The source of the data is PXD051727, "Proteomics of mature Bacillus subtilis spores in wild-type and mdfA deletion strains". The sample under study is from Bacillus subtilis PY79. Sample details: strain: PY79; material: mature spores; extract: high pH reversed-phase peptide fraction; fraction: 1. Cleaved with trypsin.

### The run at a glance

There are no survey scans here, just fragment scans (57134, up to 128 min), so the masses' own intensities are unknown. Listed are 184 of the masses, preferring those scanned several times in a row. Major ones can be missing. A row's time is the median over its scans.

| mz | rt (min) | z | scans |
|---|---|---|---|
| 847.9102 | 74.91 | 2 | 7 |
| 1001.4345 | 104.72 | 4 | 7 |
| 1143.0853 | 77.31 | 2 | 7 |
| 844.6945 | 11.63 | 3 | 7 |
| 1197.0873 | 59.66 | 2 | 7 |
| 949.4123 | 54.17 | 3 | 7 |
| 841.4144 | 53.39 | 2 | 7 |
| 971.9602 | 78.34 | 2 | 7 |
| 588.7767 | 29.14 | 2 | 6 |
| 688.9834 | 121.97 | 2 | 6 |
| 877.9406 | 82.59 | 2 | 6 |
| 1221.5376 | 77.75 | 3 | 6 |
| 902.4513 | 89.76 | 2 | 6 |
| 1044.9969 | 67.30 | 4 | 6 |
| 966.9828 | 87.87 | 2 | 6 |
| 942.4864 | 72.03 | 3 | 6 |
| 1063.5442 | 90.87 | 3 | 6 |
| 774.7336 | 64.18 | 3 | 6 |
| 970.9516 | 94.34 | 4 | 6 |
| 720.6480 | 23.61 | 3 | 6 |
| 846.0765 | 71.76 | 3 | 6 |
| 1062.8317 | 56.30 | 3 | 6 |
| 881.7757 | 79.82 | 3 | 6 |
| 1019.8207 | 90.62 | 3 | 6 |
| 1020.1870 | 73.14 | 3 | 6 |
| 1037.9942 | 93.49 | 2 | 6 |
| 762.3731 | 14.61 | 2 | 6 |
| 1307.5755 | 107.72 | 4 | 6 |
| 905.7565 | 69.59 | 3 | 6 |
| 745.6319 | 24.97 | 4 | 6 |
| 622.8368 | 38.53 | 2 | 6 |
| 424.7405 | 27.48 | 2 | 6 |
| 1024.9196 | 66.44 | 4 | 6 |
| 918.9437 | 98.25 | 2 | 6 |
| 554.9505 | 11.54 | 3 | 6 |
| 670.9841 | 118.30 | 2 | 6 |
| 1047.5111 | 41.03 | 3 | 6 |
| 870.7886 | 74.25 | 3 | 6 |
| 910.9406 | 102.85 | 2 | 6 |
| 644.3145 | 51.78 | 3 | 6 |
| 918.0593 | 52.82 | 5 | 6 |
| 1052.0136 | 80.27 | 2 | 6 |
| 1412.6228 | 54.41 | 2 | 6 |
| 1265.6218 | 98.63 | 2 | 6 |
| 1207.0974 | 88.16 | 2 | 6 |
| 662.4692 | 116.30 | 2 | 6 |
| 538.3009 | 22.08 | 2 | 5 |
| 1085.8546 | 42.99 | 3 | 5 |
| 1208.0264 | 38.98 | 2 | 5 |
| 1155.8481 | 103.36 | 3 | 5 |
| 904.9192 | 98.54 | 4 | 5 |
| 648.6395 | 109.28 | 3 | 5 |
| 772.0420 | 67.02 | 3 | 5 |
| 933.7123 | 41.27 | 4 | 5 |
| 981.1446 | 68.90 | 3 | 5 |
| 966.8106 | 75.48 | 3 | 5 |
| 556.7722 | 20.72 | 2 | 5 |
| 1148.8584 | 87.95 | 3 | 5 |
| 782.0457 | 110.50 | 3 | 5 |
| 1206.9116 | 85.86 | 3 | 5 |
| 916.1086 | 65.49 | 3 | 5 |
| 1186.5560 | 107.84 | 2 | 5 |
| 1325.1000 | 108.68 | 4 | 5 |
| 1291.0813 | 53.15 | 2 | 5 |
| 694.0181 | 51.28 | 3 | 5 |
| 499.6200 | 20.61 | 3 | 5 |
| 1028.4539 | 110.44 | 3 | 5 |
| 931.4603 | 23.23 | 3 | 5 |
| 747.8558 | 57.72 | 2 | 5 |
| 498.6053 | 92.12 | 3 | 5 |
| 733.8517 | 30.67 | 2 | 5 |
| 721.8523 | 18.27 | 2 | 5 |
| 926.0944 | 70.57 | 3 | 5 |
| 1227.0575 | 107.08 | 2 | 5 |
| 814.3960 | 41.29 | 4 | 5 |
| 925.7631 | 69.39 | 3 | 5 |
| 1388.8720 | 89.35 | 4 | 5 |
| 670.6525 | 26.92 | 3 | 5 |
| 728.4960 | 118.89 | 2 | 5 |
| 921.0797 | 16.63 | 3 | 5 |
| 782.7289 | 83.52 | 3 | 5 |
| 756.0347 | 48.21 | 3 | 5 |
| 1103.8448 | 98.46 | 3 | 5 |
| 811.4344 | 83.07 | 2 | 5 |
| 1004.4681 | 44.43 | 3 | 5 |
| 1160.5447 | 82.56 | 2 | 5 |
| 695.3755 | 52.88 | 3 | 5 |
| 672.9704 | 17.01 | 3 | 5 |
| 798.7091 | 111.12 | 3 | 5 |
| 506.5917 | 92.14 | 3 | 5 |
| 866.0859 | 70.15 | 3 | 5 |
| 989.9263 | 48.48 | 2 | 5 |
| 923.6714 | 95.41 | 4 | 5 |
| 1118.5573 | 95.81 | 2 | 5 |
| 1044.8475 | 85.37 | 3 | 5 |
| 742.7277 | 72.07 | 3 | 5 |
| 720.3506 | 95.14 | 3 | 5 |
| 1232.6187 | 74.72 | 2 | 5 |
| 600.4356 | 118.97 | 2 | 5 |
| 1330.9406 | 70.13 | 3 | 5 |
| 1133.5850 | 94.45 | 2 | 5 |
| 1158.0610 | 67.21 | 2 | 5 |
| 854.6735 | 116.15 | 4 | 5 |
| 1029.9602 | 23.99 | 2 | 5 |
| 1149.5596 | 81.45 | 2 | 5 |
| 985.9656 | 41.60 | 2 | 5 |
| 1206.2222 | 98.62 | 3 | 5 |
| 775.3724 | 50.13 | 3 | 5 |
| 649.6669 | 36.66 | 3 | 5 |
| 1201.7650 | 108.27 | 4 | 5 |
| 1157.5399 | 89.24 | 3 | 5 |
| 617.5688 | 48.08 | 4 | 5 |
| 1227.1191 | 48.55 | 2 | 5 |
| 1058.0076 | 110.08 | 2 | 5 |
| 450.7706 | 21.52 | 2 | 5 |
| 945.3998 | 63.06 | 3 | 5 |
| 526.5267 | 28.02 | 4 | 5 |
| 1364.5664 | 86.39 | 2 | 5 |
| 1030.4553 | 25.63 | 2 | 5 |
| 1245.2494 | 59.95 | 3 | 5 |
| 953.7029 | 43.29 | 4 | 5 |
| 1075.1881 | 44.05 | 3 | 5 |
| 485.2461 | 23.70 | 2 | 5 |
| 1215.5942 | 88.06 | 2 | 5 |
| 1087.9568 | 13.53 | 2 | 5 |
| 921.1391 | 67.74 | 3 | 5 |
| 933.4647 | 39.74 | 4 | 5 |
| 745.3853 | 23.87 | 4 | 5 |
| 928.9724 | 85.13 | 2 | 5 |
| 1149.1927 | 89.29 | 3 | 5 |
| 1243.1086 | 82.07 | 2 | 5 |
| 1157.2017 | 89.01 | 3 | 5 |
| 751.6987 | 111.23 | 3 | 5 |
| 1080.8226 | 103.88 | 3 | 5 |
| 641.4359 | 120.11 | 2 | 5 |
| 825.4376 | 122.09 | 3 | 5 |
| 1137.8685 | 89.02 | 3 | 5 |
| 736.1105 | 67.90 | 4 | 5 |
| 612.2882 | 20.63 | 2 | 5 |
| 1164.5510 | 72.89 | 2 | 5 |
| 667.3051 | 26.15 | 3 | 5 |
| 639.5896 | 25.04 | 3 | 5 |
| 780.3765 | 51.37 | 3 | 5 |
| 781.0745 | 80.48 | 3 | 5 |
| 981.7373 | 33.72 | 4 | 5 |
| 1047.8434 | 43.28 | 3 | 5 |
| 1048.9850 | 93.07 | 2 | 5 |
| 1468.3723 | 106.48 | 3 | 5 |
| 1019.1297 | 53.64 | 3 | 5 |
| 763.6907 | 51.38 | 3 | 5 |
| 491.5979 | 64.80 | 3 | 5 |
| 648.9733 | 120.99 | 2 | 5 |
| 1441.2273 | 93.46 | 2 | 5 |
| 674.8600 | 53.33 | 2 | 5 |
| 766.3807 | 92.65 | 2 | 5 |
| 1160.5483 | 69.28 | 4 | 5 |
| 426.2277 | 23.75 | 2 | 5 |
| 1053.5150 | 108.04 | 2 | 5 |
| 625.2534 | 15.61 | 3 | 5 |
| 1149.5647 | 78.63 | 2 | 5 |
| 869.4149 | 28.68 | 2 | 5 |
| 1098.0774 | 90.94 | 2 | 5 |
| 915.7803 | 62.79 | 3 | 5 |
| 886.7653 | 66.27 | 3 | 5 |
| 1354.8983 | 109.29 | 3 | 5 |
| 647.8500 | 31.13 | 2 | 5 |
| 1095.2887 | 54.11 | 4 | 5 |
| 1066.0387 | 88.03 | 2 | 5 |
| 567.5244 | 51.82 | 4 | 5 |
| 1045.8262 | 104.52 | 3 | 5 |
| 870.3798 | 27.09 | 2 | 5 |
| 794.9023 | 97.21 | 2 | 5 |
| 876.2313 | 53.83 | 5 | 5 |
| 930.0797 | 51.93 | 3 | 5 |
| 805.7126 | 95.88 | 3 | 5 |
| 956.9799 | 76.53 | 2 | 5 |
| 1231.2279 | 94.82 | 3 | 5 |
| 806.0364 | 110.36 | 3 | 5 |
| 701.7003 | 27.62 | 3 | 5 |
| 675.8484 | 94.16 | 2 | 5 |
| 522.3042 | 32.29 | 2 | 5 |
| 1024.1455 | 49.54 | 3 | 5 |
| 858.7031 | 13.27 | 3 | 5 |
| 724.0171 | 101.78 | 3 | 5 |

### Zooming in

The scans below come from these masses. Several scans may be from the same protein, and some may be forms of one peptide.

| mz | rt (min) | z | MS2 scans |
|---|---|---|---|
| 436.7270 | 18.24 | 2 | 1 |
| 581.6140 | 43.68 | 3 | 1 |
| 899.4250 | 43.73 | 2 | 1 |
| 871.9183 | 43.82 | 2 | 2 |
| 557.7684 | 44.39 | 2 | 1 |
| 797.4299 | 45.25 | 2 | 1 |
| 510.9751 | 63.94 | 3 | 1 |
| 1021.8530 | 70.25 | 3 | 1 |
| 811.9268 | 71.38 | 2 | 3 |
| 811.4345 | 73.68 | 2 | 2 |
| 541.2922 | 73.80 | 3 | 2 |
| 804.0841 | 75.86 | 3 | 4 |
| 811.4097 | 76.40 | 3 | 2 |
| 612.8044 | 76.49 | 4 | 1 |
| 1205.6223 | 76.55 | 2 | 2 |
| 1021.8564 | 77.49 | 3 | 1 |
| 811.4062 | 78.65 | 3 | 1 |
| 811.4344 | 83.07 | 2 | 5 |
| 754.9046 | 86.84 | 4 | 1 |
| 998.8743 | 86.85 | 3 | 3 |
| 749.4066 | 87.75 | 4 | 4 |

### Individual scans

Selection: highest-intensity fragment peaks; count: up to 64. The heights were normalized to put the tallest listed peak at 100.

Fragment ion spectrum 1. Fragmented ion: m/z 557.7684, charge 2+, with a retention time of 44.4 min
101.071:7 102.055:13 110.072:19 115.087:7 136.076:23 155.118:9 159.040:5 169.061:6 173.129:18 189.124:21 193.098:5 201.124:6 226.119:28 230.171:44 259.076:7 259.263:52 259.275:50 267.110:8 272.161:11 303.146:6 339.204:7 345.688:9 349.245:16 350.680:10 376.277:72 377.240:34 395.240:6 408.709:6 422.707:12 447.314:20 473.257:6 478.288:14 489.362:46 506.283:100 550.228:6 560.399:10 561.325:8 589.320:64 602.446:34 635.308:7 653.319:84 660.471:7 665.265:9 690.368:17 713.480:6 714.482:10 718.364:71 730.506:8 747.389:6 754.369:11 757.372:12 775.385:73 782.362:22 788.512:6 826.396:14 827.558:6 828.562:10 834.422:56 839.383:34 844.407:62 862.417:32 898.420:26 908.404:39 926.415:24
Interpretation: [+229.1629]-FEM[+15.9949]EGSIG [0.99]
Source protein: Iron-sulfur cluster assembly protein SufB (sufB, O32162)
Marked peaks:
102.055 → immonium E
189.124 → y2
230.171 → whole tag
349.245 → a1
377.240 → b1
478.288 → a2
506.283 → b2
589.320 → b3-CH4SO
635.308 → b3-H2O
653.319 → b3
718.364 → b4-CH4SO
754.369 → a4
775.385 → b5-CH4SO
782.362 → b4
839.383 → b5
862.417 → b6-CH4SO
898.420 → a6
908.404 → b6-H2O
926.415 → b6

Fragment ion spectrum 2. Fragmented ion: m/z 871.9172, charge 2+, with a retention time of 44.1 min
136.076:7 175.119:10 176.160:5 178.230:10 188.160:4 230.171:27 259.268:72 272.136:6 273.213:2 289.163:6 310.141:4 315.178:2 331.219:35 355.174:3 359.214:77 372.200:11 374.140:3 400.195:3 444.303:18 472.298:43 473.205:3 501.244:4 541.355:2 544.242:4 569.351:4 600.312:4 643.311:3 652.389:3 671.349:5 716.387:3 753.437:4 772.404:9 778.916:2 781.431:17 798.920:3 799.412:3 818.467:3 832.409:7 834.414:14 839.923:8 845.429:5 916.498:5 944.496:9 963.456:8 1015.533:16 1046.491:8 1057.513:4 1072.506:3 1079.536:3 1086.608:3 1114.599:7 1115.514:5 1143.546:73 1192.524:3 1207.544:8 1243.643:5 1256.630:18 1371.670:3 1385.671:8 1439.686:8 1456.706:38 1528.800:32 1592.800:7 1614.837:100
Interpretation: [+229.1629]-ELPM[+15.9949]EYAVEM[+15.9949]NR [0.99]
Source protein: Iron-sulfur cluster assembly protein SufB (sufB, O32162)
Marked peaks:
136.076 → immonium Y
175.119 → y1
230.171 → whole tag
272.136 → y2-NH3
289.163 → y2
331.219 → a1
359.214 → b1
372.200 → y3-CH4SO
374.140 → internal PM[+15.9949]E
444.303 → a2
472.298 → b2
501.244 → y4-CH4SO
541.355 → a3
569.351 → b3
600.312 → y5-CH4SO
652.389 → b4-CH4SO
671.349 → y6-CH4SO
716.387 → b4
781.431 → b5-CH4SO
834.414 → y7-CH4SO
839.923 → precursor-CH4SO²⁺
845.429 → b5
944.496 → b6-CH4SO
963.456 → y8-CH4SO
1015.533 → b7-CH4SO
1079.536 → b7
1114.599 → b8-CH4SO
1207.544 → y10-CH4SO
1243.643 → b9-CH4SO

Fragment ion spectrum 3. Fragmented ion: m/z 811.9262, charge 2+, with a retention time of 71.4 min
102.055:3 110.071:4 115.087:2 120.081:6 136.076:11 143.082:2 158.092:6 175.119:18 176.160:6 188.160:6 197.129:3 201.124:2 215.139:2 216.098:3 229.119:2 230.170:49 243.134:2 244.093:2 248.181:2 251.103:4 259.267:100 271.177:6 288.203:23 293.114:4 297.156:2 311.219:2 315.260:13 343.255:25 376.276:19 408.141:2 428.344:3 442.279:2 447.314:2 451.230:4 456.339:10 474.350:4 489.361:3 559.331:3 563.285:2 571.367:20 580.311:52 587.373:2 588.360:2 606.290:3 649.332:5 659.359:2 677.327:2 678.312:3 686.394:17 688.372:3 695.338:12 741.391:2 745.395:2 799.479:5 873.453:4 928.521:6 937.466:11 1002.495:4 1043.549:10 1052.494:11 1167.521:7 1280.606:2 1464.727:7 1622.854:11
Interpretation: [+229.1629]-LIN[+0.9840]DLEN[+0.9840]YELR [0.99]
Source protein: Probable NADH-dependent butanol dehydrogenase 1 (yugJ, O05239)
Marked peaks:
102.055 → immonium E
136.076 → immonium Y
158.092 → y1-NH3
175.119 → y1
201.124 → internal IN[+0.9840]-CO
215.139 → internal LE-CO
229.119 → internal IN[+0.9840]
230.170 → whole tag
243.134 → internal LE
271.177 → y2-NH3
288.203 → y2
293.114 → internal YE
315.260 → a1
343.255 → b1
408.141 → internal EN[+0.9840]Y
428.344 → a2
456.339 → b2
563.285 → y4-NH3
571.367 → b3
580.311 → y4
677.327 → y5-H2O
678.312 → y5-NH3
686.394 → b4
695.338 → y5
799.479 → b5
928.521 → b6
937.466 → y7
1043.549 → b7
1052.494 → y8
1167.521 → y9
1280.606 → y10
1622.854 → precursor

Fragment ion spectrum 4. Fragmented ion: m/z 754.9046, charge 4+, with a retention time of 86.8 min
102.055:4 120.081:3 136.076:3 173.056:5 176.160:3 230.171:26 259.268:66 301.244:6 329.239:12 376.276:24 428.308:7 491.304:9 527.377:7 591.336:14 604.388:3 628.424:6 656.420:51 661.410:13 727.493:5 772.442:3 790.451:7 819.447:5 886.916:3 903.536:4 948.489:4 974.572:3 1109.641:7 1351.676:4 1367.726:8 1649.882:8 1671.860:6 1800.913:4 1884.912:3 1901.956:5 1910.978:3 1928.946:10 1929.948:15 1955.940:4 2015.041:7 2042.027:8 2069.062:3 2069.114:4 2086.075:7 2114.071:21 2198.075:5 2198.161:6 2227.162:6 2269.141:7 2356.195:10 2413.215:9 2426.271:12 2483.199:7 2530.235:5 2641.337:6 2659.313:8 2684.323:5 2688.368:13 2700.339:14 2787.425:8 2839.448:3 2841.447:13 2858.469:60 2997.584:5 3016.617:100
Interpretation: [+229.1629]-VFDVEEAGK[+229.1629]TDEEIALEGIDK[+229.1629] and a sodium ion in place of a proton (+21.982 Da), position not fixed by the fragments [0.90]
Source protein: Probable NADH-dependent butanol dehydrogenase 1 (yugJ, O05239)
Marked peaks:
102.055 → immonium E
120.081 → immonium F
230.171 → whole tag
301.244 → a1
329.239 → b1
376.276 → y1
491.304 → y2
591.336 → b3
604.388 → y3
661.410 → y4
772.442 → y5-H2O
790.451 → y5
819.447 → b5
903.536 → y6
948.489 → b6
974.572 → y7
1367.726 → y10
1649.882 → b11
1901.956 → a13
1929.948 → b13
2069.114 → y15
2086.075 → a15
2114.071 → b15
2198.161 → y16
2227.162 → b16
2356.195 → b17
2413.215 → b18
2426.271 → y18
2641.337 → b20
2688.368 → y20
3016.617 → precursor

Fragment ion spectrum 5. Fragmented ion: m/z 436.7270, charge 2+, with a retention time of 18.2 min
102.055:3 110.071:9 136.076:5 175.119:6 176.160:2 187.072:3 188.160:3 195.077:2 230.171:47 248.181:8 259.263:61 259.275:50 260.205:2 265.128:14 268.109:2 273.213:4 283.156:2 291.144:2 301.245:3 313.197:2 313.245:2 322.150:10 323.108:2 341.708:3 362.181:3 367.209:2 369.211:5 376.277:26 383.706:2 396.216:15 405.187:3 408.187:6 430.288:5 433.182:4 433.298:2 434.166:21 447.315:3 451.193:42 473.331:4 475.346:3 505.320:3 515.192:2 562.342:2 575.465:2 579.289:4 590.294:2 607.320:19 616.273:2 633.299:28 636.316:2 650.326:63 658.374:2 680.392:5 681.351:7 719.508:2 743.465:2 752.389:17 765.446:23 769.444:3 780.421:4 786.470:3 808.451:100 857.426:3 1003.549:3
Interpretation: not identified

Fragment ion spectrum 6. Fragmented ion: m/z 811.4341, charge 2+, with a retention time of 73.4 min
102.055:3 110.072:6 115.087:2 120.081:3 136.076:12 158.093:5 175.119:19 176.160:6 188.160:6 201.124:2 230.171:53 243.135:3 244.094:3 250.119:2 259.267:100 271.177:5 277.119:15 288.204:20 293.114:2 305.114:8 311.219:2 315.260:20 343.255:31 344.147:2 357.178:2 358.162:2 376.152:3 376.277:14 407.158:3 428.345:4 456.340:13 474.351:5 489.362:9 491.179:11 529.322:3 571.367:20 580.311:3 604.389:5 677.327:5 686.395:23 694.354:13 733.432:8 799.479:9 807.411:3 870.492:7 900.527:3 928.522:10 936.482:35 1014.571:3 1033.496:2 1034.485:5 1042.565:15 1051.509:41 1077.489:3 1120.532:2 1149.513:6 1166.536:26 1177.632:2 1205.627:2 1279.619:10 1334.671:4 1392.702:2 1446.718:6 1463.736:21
Compared with scan 3, the neutral mass is about 0.98 Da lighter. Shared peaks include scan 3's b2, b3, b4, b5, b6, y1, y2 and y4. Shifted by that mass: that scan's b7 to 1042.565, y5 to 694.354, y7 to 936.482, y8 to 1051.509, y9 to 1166.536.
Interpretation: [+229.1629]-LIN[+0.9840]DLENYELR [0.99]
Source protein: Probable NADH-dependent butanol dehydrogenase 1 (yugJ, O05239)
Marked peaks:
102.055 → immonium E
136.076 → immonium Y
158.093 → y1-NH3
175.119 → y1
230.171 → whole tag
243.135 → internal LE
244.094 → internal EN
271.177 → y2-NH3
288.204 → y2
293.114 → internal YE
315.260 → a1
343.255 → b1
344.147 → internal IN[+0.9840]D
357.178 → internal LEN
358.162 → internal DLE
407.158 → internal ENY
428.345 → a2
456.340 → b2
571.367 → b3
580.311 → y4
677.327 → y5-NH3
686.395 → b4
694.354 → y5
799.479 → b5
900.527 → a6
928.522 → b6
936.482 → y7
1014.571 → a7
1033.496 → y8-H2O
1034.485 → y8-NH3
1042.565 → b7
1051.509 → y8
1149.513 → y9-NH3
1166.536 → y9
1177.632 → a8
1205.627 → b8
1279.619 → y10
1334.671 → b9

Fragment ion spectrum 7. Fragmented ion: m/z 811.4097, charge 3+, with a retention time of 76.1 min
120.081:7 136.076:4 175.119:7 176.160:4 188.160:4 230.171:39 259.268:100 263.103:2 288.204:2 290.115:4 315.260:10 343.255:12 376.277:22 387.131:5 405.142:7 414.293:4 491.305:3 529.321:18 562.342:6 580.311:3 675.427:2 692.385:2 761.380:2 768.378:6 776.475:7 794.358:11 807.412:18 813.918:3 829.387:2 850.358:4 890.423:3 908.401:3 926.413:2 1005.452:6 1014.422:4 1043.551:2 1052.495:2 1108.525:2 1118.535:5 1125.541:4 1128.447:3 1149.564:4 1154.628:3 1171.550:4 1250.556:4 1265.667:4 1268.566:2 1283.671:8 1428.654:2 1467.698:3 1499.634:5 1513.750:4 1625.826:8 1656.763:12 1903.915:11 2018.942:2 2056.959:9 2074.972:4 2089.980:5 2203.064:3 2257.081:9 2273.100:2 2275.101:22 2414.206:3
Interpretation: [+229.1629]-LADYDINDEQLDTIADK[+229.1629] plus a sodium ion in place of a proton (+21.982 Da), site not determined [0.90]
Source protein: Probable NADH-dependent butanol dehydrogenase 1 (yugJ, O05239)
Marked peaks:
136.076 → immonium Y
230.171 → whole tag
315.260 → a1
343.255 → b1
376.277 → y1
414.293 → b2
491.305 → y2
529.321 → b3
562.342 → y3
675.427 → y4
692.385 → b4
776.475 → y5
807.412 → b5
1149.564 → b8
1265.667 → y9-H2O
1283.671 → y9
1428.654 → b10
1625.826 → y12
1656.763 → b12
1903.915 → y14
2018.942 → y15
2056.959 → b16
2089.980 → y16

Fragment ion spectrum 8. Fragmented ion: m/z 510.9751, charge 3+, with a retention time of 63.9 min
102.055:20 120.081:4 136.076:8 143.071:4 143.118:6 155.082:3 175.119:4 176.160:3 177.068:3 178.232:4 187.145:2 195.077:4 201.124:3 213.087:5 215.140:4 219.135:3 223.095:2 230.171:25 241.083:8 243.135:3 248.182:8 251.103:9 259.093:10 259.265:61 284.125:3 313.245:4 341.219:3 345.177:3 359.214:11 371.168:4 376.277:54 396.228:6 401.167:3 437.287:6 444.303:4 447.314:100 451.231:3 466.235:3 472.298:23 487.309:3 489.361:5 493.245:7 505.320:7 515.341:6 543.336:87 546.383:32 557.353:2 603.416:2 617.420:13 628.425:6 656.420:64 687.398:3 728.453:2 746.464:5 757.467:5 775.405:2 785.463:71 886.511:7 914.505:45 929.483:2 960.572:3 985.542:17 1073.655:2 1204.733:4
Interpretation: [+229.1629]-ELAIEEAVAK[+229.1629] [0.99]
Source protein: Uncharacterized protein YpbS (ypbS, P54160)
Marked peaks:
102.055 → immonium E
215.140 → internal IE-CO
230.171 → whole tag
241.083 → internal EE-H2O
243.135 → internal IE
259.093 → internal EE
359.214 → b1
376.277 → y1
444.303 → a2
447.314 → y2
472.298 → b2
515.341 → a3
543.336 → b3
546.383 → y3
617.420 → y4
628.425 → a4
656.420 → b4
728.453 → y5-H2O
746.464 → y5
757.467 → a5
785.463 → b5
886.511 → a6
914.505 → b6
985.542 → b7

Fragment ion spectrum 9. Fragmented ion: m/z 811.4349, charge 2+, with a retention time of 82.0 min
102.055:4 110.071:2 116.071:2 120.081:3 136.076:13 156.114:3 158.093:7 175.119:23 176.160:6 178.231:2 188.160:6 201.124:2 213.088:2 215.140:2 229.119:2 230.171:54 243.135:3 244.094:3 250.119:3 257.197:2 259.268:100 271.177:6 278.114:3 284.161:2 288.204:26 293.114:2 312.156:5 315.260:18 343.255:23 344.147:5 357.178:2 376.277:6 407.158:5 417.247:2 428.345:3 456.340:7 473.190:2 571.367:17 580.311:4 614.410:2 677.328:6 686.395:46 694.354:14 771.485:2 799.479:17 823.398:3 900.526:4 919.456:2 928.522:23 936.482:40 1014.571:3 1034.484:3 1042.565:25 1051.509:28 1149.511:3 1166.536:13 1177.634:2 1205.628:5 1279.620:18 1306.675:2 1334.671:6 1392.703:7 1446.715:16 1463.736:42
Same precursor as scan 6, but 9 min later. The peaks in common include scan 6's y1, y2, y4, y5, y7, y8, y9 and y10.
Interpretation: [+229.1629]-LIN[+0.9840]DLENYELR [0.99]
Source protein: Probable NADH-dependent butanol dehydrogenase 1 (yugJ, O05239)
Marked peaks:
102.055 → immonium E
136.076 → immonium Y
158.093 → y1-NH3
175.119 → y1
201.124 → internal IN[+0.9840]-CO
215.140 → internal LE-CO
229.119 → internal IN[+0.9840]
230.171 → whole tag
243.135 → internal LE
244.094 → internal EN
250.119 → internal NY-CO
271.177 → y2-NH3
278.114 → internal NY
288.204 → y2
293.114 → internal YE
315.260 → a1
343.255 → b1
344.147 → internal IN[+0.9840]D
357.178 → internal LEN
407.158 → internal ENY
417.247 → y3
428.345 → a2
456.340 → b2
473.190 → internal N[+0.9840]DLE
571.367 → b3
580.311 → y4
677.328 → y5-NH3
686.395 → b4
694.354 → y5
771.485 → a5
799.479 → b5
823.398 → y6
900.526 → a6
919.456 → y7-NH3
928.522 → b6
936.482 → y7
1014.571 → a7
1034.484 → y8-NH3
1042.565 → b7
1051.509 → y8
1149.511 → y9-NH3
1166.536 → y9
1177.634 → a8
1205.628 → b8
1279.620 → y10
1306.675 → a9
1334.671 → b9

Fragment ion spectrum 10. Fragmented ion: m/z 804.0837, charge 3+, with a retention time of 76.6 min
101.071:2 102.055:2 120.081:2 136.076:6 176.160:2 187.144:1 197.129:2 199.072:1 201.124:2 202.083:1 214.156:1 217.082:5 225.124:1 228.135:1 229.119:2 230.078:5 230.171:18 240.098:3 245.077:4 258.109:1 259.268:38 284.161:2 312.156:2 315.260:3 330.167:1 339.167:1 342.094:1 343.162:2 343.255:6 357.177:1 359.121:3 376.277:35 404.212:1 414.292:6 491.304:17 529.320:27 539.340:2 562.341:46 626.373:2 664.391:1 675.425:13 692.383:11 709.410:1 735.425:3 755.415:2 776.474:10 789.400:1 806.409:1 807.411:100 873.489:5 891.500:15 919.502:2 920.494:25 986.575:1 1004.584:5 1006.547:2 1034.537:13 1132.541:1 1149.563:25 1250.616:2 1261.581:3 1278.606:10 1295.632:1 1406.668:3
Against scan 7, the neutral mass is about 21.98 Da lighter. The peaks in common include scan 7's b4, b5, b8, y1, y2, y3, y4 and y5. Shifted by that mass: scan 7's b10 to 1406.668.
Interpretation: [+229.1629]-LADYDINDEQLDTIADK[+229.1629] [0.99]
Source protein: Probable NADH-dependent butanol dehydrogenase 1 (yugJ, O05239)
Marked peaks:
101.071 → immonium Q
102.055 → immonium E
136.076 → immonium Y
199.072 → internal DT-H2O
201.124 → internal DI-CO
202.083 → internal ND-CO
217.082 → internal DT
228.135 → internal IN
229.119 → internal DI
230.078 → internal ND
230.171 → whole tag
240.098 → internal EQ-H2O
245.077 → internal DE
258.109 → internal EQ
312.156 → internal LDT-H2O
315.260 → a1
330.167 → internal LDT
343.162 → internal DIN
343.255 → b1
357.177 → internal QLD
359.121 → internal NDE
376.277 → y1
414.292 → b2
491.304 → y2
529.320 → b3
562.341 → y3
664.391 → a4
675.425 → y4
692.383 → b4
776.474 → y5
789.400 → b5-H2O
807.411 → b5
873.489 → y6-H2O
891.500 → y6
920.494 → b6
986.575 → y7-H2O
1004.584 → y7
1006.547 → a7
1034.537 → b7
1132.541 → b8-NH3
1149.563 → b8
1250.616 → a9
1261.581 → b9-NH3
1278.606 → b9
1406.668 → b10

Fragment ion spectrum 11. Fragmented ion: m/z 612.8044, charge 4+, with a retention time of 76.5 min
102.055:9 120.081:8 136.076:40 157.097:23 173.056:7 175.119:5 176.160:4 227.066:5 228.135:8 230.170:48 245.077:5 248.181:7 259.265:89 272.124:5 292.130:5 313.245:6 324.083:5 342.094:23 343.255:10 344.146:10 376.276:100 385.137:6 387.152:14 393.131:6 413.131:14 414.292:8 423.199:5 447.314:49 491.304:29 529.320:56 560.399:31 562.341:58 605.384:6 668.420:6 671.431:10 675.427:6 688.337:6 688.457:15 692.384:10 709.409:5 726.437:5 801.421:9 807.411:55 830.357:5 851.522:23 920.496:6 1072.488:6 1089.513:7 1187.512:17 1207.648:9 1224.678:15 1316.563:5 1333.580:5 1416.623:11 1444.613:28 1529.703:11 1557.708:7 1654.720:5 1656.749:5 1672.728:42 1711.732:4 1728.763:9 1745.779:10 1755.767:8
Against scan 10, the neutral mass is about 37.96 Da heavier. Recurring here: scan 10's b3, b4, b5, b6, y1, y2, y3 and y4. Shifted by that mass: scan 10's b8 to 1187.512, b9 to 1316.563, b10 to 1444.613.
Interpretation: [+229.1629]-LADYDINDEQLDTIADK[+229.1629] with a potassium ion in place of a proton (+37.956 Da) (unlocalised) [0.90]
Source protein: Probable NADH-dependent butanol dehydrogenase 1 (yugJ, O05239)
Marked peaks:
102.055 → immonium E
136.076 → immonium Y
228.135 → internal IN
230.170 → whole tag
343.255 → b1
376.276 → y1
414.292 → b2
491.304 → y2
529.320 → b3
562.341 → y3
675.427 → y4
692.384 → b4
807.411 → b5
920.496 → b6
1187.512 → b8
1316.563 → b9
1416.623 → a10
1444.613 → b10
1557.708 → b11
1654.720 → b12-H2O
1672.728 → b12
1755.767 → b13-H2O

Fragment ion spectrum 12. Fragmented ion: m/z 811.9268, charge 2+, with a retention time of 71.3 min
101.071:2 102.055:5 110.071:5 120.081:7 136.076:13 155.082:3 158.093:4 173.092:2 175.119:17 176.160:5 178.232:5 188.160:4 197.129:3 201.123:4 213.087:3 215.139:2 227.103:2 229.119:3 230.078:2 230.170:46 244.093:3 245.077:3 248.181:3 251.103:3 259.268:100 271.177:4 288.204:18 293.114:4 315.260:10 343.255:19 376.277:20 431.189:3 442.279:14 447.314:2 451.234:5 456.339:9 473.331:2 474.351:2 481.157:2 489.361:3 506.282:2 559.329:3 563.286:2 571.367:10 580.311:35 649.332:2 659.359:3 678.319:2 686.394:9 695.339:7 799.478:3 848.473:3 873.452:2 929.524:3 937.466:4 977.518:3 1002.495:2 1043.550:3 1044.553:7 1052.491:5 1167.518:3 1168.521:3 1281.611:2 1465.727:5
Same precursor as scan 3 and at about the same time. Shared peaks include scan 3's b7, y1, y2, y4, y5, y7, y8 and y9.
Interpretation: [+229.1629]-LIN[+0.9840]DLEN[+0.9840]YELR [0.99]
Source protein: Probable NADH-dependent butanol dehydrogenase 1 (yugJ, O05239)
Marked peaks:
102.055 → immonium E
136.076 → immonium Y
158.093 → y1-NH3
175.119 → y1
230.170 → whole tag
271.177 → y2-NH3
288.204 → y2
315.260 → a1
343.255 → b1
456.339 → b2
563.286 → y4-NH3
571.367 → b3
580.311 → y4
686.394 → b4
695.339 → y5
799.478 → b5
937.466 → y7
1043.550 → b7
1052.491 → y8
1167.518 → y9
1168.521 → y9+i

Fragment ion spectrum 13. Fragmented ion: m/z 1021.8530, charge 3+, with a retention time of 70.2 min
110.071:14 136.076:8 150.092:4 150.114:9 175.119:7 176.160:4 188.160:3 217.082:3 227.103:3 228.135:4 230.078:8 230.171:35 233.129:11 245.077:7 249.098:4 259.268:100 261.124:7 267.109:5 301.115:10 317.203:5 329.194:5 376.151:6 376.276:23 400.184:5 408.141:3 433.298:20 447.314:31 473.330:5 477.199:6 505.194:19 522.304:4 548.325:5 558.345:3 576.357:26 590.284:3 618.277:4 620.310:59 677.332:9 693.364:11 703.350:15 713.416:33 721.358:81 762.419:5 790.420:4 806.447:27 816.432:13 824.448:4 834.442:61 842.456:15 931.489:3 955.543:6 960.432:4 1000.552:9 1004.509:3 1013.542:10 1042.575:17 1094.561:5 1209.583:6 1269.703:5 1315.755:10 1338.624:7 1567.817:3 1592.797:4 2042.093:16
Interpretation: [+229.1629]-STSDTIPYN[+0.9840]EILNDNISLEHEAK[+229.1629] as its M+1 isotope [0.55]; or [+229.1629]-STSDTIPYN[+0.9840]EILN[+0.9840]DNISLEHEAK[+229.1629] [0.30]; or other [0.15]
Source protein: Iron-sulfur cluster assembly protein SufB (sufB, O32162)
Marked peaks for the first candidate:
110.071 → immonium H
136.076 → immonium Y
217.082 → internal DT
228.135 → internal LN
230.078 → internal ND
230.171 → whole tag
233.129 → internal PY-CO
245.077 → internal N[+0.9840]E
249.098 → internal EH-H2O
261.124 → internal PY
267.109 → internal EH
317.203 → b1
376.151 → internal PYN[+0.9840]
376.276 → y1
408.141 → internal YN[+0.9840]E
447.314 → y2
505.194 → internal PYN[+0.9840]E
558.345 → y3-H2O
576.357 → y3
618.277 → internal PYN[+0.9840]EI
620.310 → b4
693.364 → a5
703.350 → b5-H2O
713.416 → y4
721.358 → b5
806.447 → a6
816.432 → b6-H2O
824.448 → y5-H2O
834.442 → b6
842.456 → y5
931.489 → b7
955.543 → y6
1042.575 → y7
1094.561 → b8
1209.583 → b9
1269.703 → y9
1338.624 → b10

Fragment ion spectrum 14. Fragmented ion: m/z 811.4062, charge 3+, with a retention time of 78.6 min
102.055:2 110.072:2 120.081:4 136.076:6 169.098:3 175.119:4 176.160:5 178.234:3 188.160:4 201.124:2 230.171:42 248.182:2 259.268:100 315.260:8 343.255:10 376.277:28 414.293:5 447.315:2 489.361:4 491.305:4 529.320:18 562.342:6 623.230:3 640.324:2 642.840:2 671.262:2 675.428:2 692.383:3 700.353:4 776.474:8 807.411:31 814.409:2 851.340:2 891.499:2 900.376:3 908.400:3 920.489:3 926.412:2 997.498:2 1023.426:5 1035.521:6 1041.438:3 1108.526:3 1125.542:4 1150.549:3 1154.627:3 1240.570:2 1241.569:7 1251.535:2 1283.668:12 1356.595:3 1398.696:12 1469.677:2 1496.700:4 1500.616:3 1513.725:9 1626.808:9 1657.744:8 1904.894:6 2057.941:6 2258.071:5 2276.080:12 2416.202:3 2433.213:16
Same precursor as scan 7, but 2 min later. A modification may sit on another residue here, which would move the fragments between the two sites. Shared peaks include that scan's b4, b5, y1, y2, y3, y4, y5 and y9.
Interpretation: [+229.1629]-LADYDINDEQLDTIADK[+229.1629] + a sodium ion in place of a proton (+21.982 Da) (site open) [0.90]
Source protein: Probable NADH-dependent butanol dehydrogenase 1 (yugJ, O05239)
Marked peaks:
102.055 → immonium E
136.076 → immonium Y
230.171 → whole tag
315.260 → a1
343.255 → b1
376.277 → y1
414.293 → b2
491.305 → y2
529.320 → b3
562.342 → y3
675.428 → y4
692.383 → b4
776.474 → y5
807.411 → b5
920.489 → b6
1154.627 → y8
1283.668 → y9
1398.696 → y10

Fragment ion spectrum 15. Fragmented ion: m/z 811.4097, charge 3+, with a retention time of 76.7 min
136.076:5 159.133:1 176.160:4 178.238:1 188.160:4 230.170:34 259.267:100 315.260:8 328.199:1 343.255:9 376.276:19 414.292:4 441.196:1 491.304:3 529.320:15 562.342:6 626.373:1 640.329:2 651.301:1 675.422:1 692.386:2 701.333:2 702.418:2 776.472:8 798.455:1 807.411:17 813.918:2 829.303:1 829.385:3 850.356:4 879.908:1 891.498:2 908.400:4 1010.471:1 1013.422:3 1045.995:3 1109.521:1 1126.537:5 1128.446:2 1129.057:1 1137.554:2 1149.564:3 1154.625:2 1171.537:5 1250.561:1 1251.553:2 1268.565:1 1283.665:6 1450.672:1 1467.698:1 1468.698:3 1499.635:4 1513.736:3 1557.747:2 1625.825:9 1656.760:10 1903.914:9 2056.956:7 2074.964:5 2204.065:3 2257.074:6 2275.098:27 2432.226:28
Same precursor as scan 7. A modification may sit on another residue here, which would move the fragments between the two sites. Shared peaks include that scan's y1, y2, y3, y4, y5, y9, y12 and y14.
Interpretation: [+229.1629]-LADYDINDEQLDTIADK[+229.1629] with a sodium ion in place of a proton (+21.982 Da) (unlocalised) [0.90]
Source protein: Probable NADH-dependent butanol dehydrogenase 1 (yugJ, O05239)
Marked peaks:
136.076 → immonium Y
230.170 → whole tag
315.260 → a1
343.255 → b1
376.276 → y1
414.292 → b2
491.304 → y2
529.320 → b3
562.342 → y3
675.422 → y4
692.386 → b4
776.472 → y5
807.411 → b5
1149.564 → b8
1154.625 → y8
1283.665 → y9
1625.825 → y12
1656.760 → b12
1903.914 → y14
2056.956 → b16
2432.226 → precursor

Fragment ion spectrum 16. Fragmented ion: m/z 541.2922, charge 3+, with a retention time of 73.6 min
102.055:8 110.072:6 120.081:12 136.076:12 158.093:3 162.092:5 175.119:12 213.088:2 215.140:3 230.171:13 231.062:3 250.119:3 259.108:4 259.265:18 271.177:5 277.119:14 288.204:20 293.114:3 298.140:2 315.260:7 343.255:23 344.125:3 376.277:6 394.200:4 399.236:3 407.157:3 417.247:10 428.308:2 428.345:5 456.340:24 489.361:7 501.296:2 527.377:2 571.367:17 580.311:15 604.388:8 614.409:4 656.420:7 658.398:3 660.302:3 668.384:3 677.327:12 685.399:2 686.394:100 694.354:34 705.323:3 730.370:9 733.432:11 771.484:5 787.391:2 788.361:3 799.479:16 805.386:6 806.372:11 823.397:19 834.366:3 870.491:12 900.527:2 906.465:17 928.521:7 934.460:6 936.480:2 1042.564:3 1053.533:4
Same neutral mass as scan 9, in a different charge state, but 8 min earlier. The peaks in common include that scan's b7, y1, y2, y3, y4, y5, y6 and y7.
Interpretation: [+229.1629]-LIN[+0.9840]DLENYELR [0.99]
Source protein: Probable NADH-dependent butanol dehydrogenase 1 (yugJ, O05239)
Marked peaks:
102.055 → immonium E
136.076 → immonium Y
158.093 → y1-NH3
175.119 → y1
230.171 → whole tag
231.062 → internal N[+0.9840]D
271.177 → y2-NH3
288.204 → y2
293.114 → internal YE
315.260 → a1
343.255 → b1
399.236 → y3-H2O
407.157 → internal ENY
417.247 → y3
428.345 → a2
456.340 → b2
571.367 → b3
580.311 → y4
658.398 → a4
668.384 → b4-H2O
677.327 → y5-NH3
686.394 → b4
694.354 → y5
771.484 → a5
799.479 → b5
805.386 → y6-H2O
806.372 → y6-NH3
823.397 → y6
900.527 → a6
928.521 → b6
936.480 → y7
1042.564 → b7

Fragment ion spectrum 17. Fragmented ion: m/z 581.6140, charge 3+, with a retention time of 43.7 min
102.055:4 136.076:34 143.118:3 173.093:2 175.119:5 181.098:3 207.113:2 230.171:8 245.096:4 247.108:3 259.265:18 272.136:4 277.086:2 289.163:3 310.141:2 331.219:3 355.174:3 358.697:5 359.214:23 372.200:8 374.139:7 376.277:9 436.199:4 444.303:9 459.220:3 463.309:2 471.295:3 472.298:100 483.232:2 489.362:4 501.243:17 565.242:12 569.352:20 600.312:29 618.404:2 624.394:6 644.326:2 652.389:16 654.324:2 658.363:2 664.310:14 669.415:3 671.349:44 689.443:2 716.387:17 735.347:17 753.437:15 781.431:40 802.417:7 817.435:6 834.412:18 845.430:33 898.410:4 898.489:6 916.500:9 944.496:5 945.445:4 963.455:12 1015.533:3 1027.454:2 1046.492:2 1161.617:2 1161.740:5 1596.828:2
The same neutral mass as scan 2, in a different charge state and at about the same time. The peaks in common include scan 2's b1, b2, b3, b4, b5, y1 and y2.
Interpretation: [+229.1629]-ELPM[+15.9949]EYAVEM[+15.9949]NR [0.99]
Source protein: Iron-sulfur cluster assembly protein SufB (sufB, O32162)
Marked peaks:
102.055 → immonium E
136.076 → immonium Y
175.119 → y1
230.171 → whole tag
245.096 → internal PM[+15.9949]
272.136 → y2-NH3
277.086 → internal M[+15.9949]E
289.163 → y2
331.219 → a1
359.214 → b1
372.200 → y3-CH4SO
374.139 → internal PM[+15.9949]E
436.199 → y3
444.303 → a2
472.298 → b2
501.243 → y4-CH4SO
565.242 → y4
569.352 → b3
600.312 → y5-CH4SO
652.389 → b4-CH4SO
664.310 → y5
671.349 → y6-CH4SO
716.387 → b4
735.347 → y6
781.431 → b5-CH4SO
817.435 → a5
834.412 → y7-CH4SO
845.430 → b5
898.410 → y7
944.496 → b6-CH4SO
963.455 → y8-CH4SO
1015.533 → b7-CH4SO
1027.454 → y8

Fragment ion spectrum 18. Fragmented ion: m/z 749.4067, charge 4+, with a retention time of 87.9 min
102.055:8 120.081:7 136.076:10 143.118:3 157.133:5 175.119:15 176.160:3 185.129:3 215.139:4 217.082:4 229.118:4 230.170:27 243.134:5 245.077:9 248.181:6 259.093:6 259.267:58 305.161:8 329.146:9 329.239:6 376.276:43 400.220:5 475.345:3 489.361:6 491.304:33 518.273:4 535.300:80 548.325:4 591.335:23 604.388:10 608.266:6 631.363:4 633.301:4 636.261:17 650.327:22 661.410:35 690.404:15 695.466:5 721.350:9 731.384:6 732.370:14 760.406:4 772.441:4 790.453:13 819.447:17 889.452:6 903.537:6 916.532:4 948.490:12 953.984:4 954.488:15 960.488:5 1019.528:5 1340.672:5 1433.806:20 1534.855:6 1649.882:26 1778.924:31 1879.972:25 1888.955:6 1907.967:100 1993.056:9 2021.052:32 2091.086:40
Relative to scan 4, this peptide measures about 21.99 Da lighter. The peaks in common include scan 4's b6, b11, y1, y2, y3, y4, y5 and y6. Moved by the same mass: that scan's b13 to 1907.967.
Interpretation: [+229.1629]-VFDVEEAGK[+229.1629]TDEEIALEGIDK[+229.1629] [0.99]
Source protein: Probable NADH-dependent butanol dehydrogenase 1 (yugJ, O05239)
Marked peaks:
102.055 → immonium E
120.081 → immonium F
157.133 → internal IA-CO
185.129 → internal IA
215.139 → internal EI-CO
217.082 → internal TD
229.118 → internal VE
230.170 → whole tag
243.134 → internal EI
245.077 → internal DE
259.093 → internal EE
329.239 → b1
376.276 → y1
491.304 → y2
591.335 → b3
604.388 → y3
631.363 → internal GK[+229.1629]TD
661.410 → y4
690.404 → b4
772.441 → y5-H2O
790.453 → y5
819.447 → b5
903.537 → y6
948.490 → b6
954.488 → b13²⁺
1019.528 → b7
1433.806 → b9
1534.855 → b10
1649.882 → b11
1778.924 → b12
1879.972 → a13
1907.967 → b13
1993.056 → a14
2021.052 → b14

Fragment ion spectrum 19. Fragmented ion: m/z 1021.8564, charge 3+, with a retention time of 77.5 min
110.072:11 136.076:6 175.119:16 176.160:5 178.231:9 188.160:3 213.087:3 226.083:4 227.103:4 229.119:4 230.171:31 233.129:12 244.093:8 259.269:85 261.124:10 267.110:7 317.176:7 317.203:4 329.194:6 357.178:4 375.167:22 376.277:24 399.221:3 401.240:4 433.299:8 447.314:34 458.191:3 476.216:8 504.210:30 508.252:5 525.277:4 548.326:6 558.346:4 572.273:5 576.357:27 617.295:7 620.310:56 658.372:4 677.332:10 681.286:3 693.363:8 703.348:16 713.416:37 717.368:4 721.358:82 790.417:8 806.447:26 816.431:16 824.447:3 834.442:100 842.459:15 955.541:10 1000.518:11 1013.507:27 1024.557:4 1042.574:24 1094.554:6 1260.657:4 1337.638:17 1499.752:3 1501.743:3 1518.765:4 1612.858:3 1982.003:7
Interpretation: [+229.1629]-STSDTIPYNEILNDN[+0.9840]ISLEHEAK[+229.1629] as its M+1 isotope [0.90]
Source protein: Iron-sulfur cluster assembly protein SufB (sufB, O32162)
Marked peaks:
110.072 → immonium H
136.076 → immonium Y
226.083 → internal NE-H2O
229.119 → internal N[+0.9840]I
230.171 → whole tag
233.129 → internal PY-CO
244.093 → internal NE
261.124 → internal PY
267.110 → internal EH
317.203 → b1
357.178 → internal NEI
375.167 → internal PYN
376.277 → y1
447.314 → y2
458.191 → internal LNDN[+0.9840]
504.210 → internal PYNE
558.346 → y3-H2O
576.357 → y3
617.295 → internal PYNEI
620.310 → b4
693.363 → y10²⁺
703.348 → b5-H2O
713.416 → y4
721.358 → b5
806.447 → a6
816.431 → b6-H2O
824.447 → y5-H2O
834.442 → b6
842.459 → y5
955.541 → y6
1024.557 → y7-H2O
1042.574 → y7
1094.554 → b8
1337.638 → b10
1499.752 → y11

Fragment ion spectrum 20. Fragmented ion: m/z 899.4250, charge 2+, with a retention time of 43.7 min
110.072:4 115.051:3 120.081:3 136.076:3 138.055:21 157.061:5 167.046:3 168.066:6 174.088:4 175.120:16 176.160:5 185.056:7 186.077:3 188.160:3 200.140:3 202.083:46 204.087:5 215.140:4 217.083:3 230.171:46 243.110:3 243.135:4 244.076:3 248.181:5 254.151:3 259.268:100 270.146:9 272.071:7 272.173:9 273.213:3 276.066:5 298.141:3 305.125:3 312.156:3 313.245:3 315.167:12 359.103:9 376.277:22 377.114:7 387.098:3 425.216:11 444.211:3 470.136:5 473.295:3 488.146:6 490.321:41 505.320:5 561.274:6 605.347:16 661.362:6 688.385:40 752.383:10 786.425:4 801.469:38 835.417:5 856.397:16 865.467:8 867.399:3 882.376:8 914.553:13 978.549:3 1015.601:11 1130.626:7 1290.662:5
Interpretation: SNIEC[+57.0215]DTLIM[+15.9949]DNK[+229.1629] [0.90]
Source protein: Iron-sulfur cluster assembly protein SufB (sufB, O32162)
Marked peaks:
174.088 → a2
185.056 → b2-NH3
202.083 → b2
230.171 → whole tag
298.141 → b3-NH3
315.167 → b3
359.103 → internal C[+57.0215]DT-H2O
376.277 → y1
377.114 → internal C[+57.0215]DT
444.211 → b4
473.295 → y2-NH3
490.321 → y2
605.347 → y3
688.385 → y4-CH4SO
752.383 → y4
801.469 → y5-CH4SO
865.467 → y5
914.553 → y6-CH4SO
978.549 → y6
1015.601 → y7-CH4SO
1130.626 → y8-CH4SO
1290.662 → y9-CH4SO

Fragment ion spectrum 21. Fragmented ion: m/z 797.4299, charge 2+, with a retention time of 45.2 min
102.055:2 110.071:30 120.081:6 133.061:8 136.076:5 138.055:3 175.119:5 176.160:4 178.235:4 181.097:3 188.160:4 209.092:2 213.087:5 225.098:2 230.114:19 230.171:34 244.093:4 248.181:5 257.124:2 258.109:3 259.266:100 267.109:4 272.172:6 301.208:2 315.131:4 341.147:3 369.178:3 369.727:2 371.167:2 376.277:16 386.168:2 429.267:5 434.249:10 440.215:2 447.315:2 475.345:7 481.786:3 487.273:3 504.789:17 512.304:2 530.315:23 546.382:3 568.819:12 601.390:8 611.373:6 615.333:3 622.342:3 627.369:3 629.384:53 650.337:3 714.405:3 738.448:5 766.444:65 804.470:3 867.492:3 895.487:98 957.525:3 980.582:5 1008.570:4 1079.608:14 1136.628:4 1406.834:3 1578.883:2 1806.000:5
Interpretation: [+229.1629]-AGATVHELAGVEPN [0.90]
Source protein: Probable NADH-dependent butanol dehydrogenase 1 (yugJ, O05239)
Marked peaks:
102.055 → immonium E
110.071 → immonium H
133.061 → y1
213.087 → y2-NH3
230.114 → y2
230.171 → whole tag
267.109 → internal HE
301.208 → b1
341.147 → y3-H2O
429.267 → b3
440.215 → y4-H2O
504.789 → b8²⁺
512.304 → b4-H2O
530.315 → b4
568.819 → b10²⁺
601.390 → a5
611.373 → b5-H2O
629.384 → b5
738.448 → a6
766.444 → b6
867.492 → a7
895.487 → b7
980.582 → a8
1008.570 → b8
1079.608 → b9
1136.628 → b10

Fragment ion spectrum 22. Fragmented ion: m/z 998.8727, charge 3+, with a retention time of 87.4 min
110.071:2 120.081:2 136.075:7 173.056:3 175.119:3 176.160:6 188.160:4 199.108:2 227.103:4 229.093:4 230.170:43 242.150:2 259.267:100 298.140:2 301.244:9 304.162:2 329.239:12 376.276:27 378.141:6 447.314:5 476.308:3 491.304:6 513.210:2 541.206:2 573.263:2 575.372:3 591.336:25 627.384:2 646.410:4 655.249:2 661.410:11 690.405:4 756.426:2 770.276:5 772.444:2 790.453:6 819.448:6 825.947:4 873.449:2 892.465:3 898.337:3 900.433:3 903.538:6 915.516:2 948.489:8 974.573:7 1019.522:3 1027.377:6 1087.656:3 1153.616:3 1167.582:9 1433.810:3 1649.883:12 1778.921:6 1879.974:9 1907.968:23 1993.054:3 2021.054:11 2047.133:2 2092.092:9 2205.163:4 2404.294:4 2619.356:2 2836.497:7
Same neutral mass as scan 18, in a different charge state. Recurring here: scan 18's b12, b13, b14, y1, y2, y4, y5 and y6.
Interpretation: [+229.1629]-VFDVEEAGK[+229.1629]TDEEIALEGIDK[+229.1629] [0.99]
Source protein: Probable NADH-dependent butanol dehydrogenase 1 (yugJ, O05239)
Marked peaks:
120.081 → immonium F
230.170 → whole tag
301.244 → a1
329.239 → b1
376.276 → y1
476.308 → b2
491.304 → y2
591.336 → b3
661.410 → y4
690.405 → b4
772.444 → y5-H2O
790.453 → y5
819.448 → b5
903.538 → y6
948.489 → b6
974.573 → y7
1019.522 → b7
1087.656 → y8
1433.810 → b9
1649.883 → b11
1778.921 → b12
1879.974 → a13
1907.968 → b13
1993.054 → a14
2021.054 → b14
2047.133 → y15
2092.092 → b15
2205.163 → b16
2404.294 → y18
2619.356 → b20

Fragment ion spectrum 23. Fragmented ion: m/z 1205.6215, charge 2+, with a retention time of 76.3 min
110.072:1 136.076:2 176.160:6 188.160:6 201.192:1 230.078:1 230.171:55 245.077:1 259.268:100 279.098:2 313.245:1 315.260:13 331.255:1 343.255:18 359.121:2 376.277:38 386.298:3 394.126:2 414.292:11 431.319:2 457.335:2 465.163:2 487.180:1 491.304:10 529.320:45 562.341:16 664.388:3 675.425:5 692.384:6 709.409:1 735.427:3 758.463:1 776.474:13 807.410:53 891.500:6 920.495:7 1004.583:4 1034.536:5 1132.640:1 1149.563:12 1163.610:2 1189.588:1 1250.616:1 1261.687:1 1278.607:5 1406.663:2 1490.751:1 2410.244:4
Same neutral mass as scan 10, in a different charge state and at about the same time. The peaks in common include scan 10's b10, y1, y2, y3, y4, y5, y6 and y7.
Interpretation: [+229.1629]-LADYDINDEQLDTIADK[+229.1629] [0.99]
Source protein: Probable NADH-dependent butanol dehydrogenase 1 (yugJ, O05239)
Marked peaks:
136.076 → immonium Y
230.078 → internal ND
230.171 → whole tag
245.077 → internal DE
279.098 → internal DY
315.260 → a1
343.255 → b1
359.121 → internal NDE
376.277 → y1
386.298 → a2
394.126 → internal DYD
414.292 → b2
465.163 → internal ADYD
487.180 → internal NDEQ
491.304 → y2
529.320 → b3
562.341 → y3
664.388 → a4
675.425 → y4
692.384 → b4
758.463 → y5-H2O
776.474 → y5
807.410 → b5
891.500 → y6
920.495 → b6
1004.583 → y7
1034.536 → b7
1132.640 → y8
1149.563 → b8
1250.616 → a9
1261.687 → y9
1278.607 → b9
1406.663 → b10
1490.751 → y11
2410.244 → precursor

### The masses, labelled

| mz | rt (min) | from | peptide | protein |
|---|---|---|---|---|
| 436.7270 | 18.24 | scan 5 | not assigned | - |
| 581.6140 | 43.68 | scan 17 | [+229.1629]-ELPM[+15.9949]EYAVEM[+15.9949]NR | sufB |
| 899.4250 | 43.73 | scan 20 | SNIEC[+57.0215]DTLIM[+15.9949]DNK[+229.1629] | sufB |
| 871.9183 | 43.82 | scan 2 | [+229.1629]-ELPM[+15.9949]EYAVEM[+15.9949]NR | sufB |
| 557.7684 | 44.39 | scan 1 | [+229.1629]-FEM[+15.9949]EGSIG | sufB |
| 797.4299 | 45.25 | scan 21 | [+229.1629]-AGATVHELAGVEPN | yugJ |
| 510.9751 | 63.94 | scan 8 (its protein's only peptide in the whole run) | [+229.1629]-ELAIEEAVAK[+229.1629] | ypbS (rests on one peptide) |
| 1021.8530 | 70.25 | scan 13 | [+229.1629]-STSDTIPYN[+0.9840]EILNDNISLEHEAK[+229.1629] as its M+1 isotope (modification uncertain) | sufB |
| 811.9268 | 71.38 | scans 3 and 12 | [+229.1629]-LIN[+0.9840]DLEN[+0.9840]YELR | yugJ |
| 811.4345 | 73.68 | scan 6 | [+229.1629]-LIN[+0.9840]DLENYELR | yugJ |
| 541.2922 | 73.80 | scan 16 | [+229.1629]-LIN[+0.9840]DLENYELR | yugJ |
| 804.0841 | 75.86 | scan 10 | [+229.1629]-LADYDINDEQLDTIADK[+229.1629] | yugJ |
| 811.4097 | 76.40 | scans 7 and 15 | [+229.1629]-LADYDINDEQLDTIADK[+229.1629] with a sodium ion in place of a proton (+21.982 Da) (unlocalised) | yugJ |
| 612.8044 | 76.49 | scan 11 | [+229.1629]-LADYDINDEQLDTIADK[+229.1629] with a potassium ion in place of a proton (+37.956 Da) (unlocalised) | yugJ |
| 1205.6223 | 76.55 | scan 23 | [+229.1629]-LADYDINDEQLDTIADK[+229.1629] | yugJ |
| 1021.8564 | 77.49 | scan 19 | [+229.1629]-STSDTIPYNEILNDN[+0.9840]ISLEHEAK[+229.1629] as its M+1 isotope | sufB |
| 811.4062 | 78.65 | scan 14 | [+229.1629]-LADYDINDEQLDTIADK[+229.1629] with a sodium ion in place of a proton (+21.982 Da); the site is not settled | yugJ |
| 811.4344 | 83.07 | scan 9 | [+229.1629]-LIN[+0.9840]DLENYELR | yugJ |
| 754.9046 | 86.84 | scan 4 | [+229.1629]-VFDVEEAGK[+229.1629]TDEEIALEGIDK[+229.1629] + a sodium ion in place of a proton (+21.982 Da) (site open) | yugJ |
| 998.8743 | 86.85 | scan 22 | [+229.1629]-VFDVEEAGK[+229.1629]TDEEIALEGIDK[+229.1629] | yugJ |
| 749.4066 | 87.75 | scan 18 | [+229.1629]-VFDVEEAGK[+229.1629]TDEEIALEGIDK[+229.1629] | yugJ |

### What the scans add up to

- Scans 1, 2, 13, 17, 19 and 20: 4 peptides of Iron-sulfur cluster assembly protein SufB (sufB, O32162). These scans cover residues 371-406, 443-454 and 458-465 of its 465 residues.
- Scans 3, 4, 6, 7, 9, 10, 11, 12, 14, 15, 16, 18, 21, 22 and 23: 4 peptides of Probable NADH-dependent butanol dehydrogenase 1 (yugJ, O05239). These scans cover residues 58-71, 231-241, 311-331 and 345-361 of its 387 residues.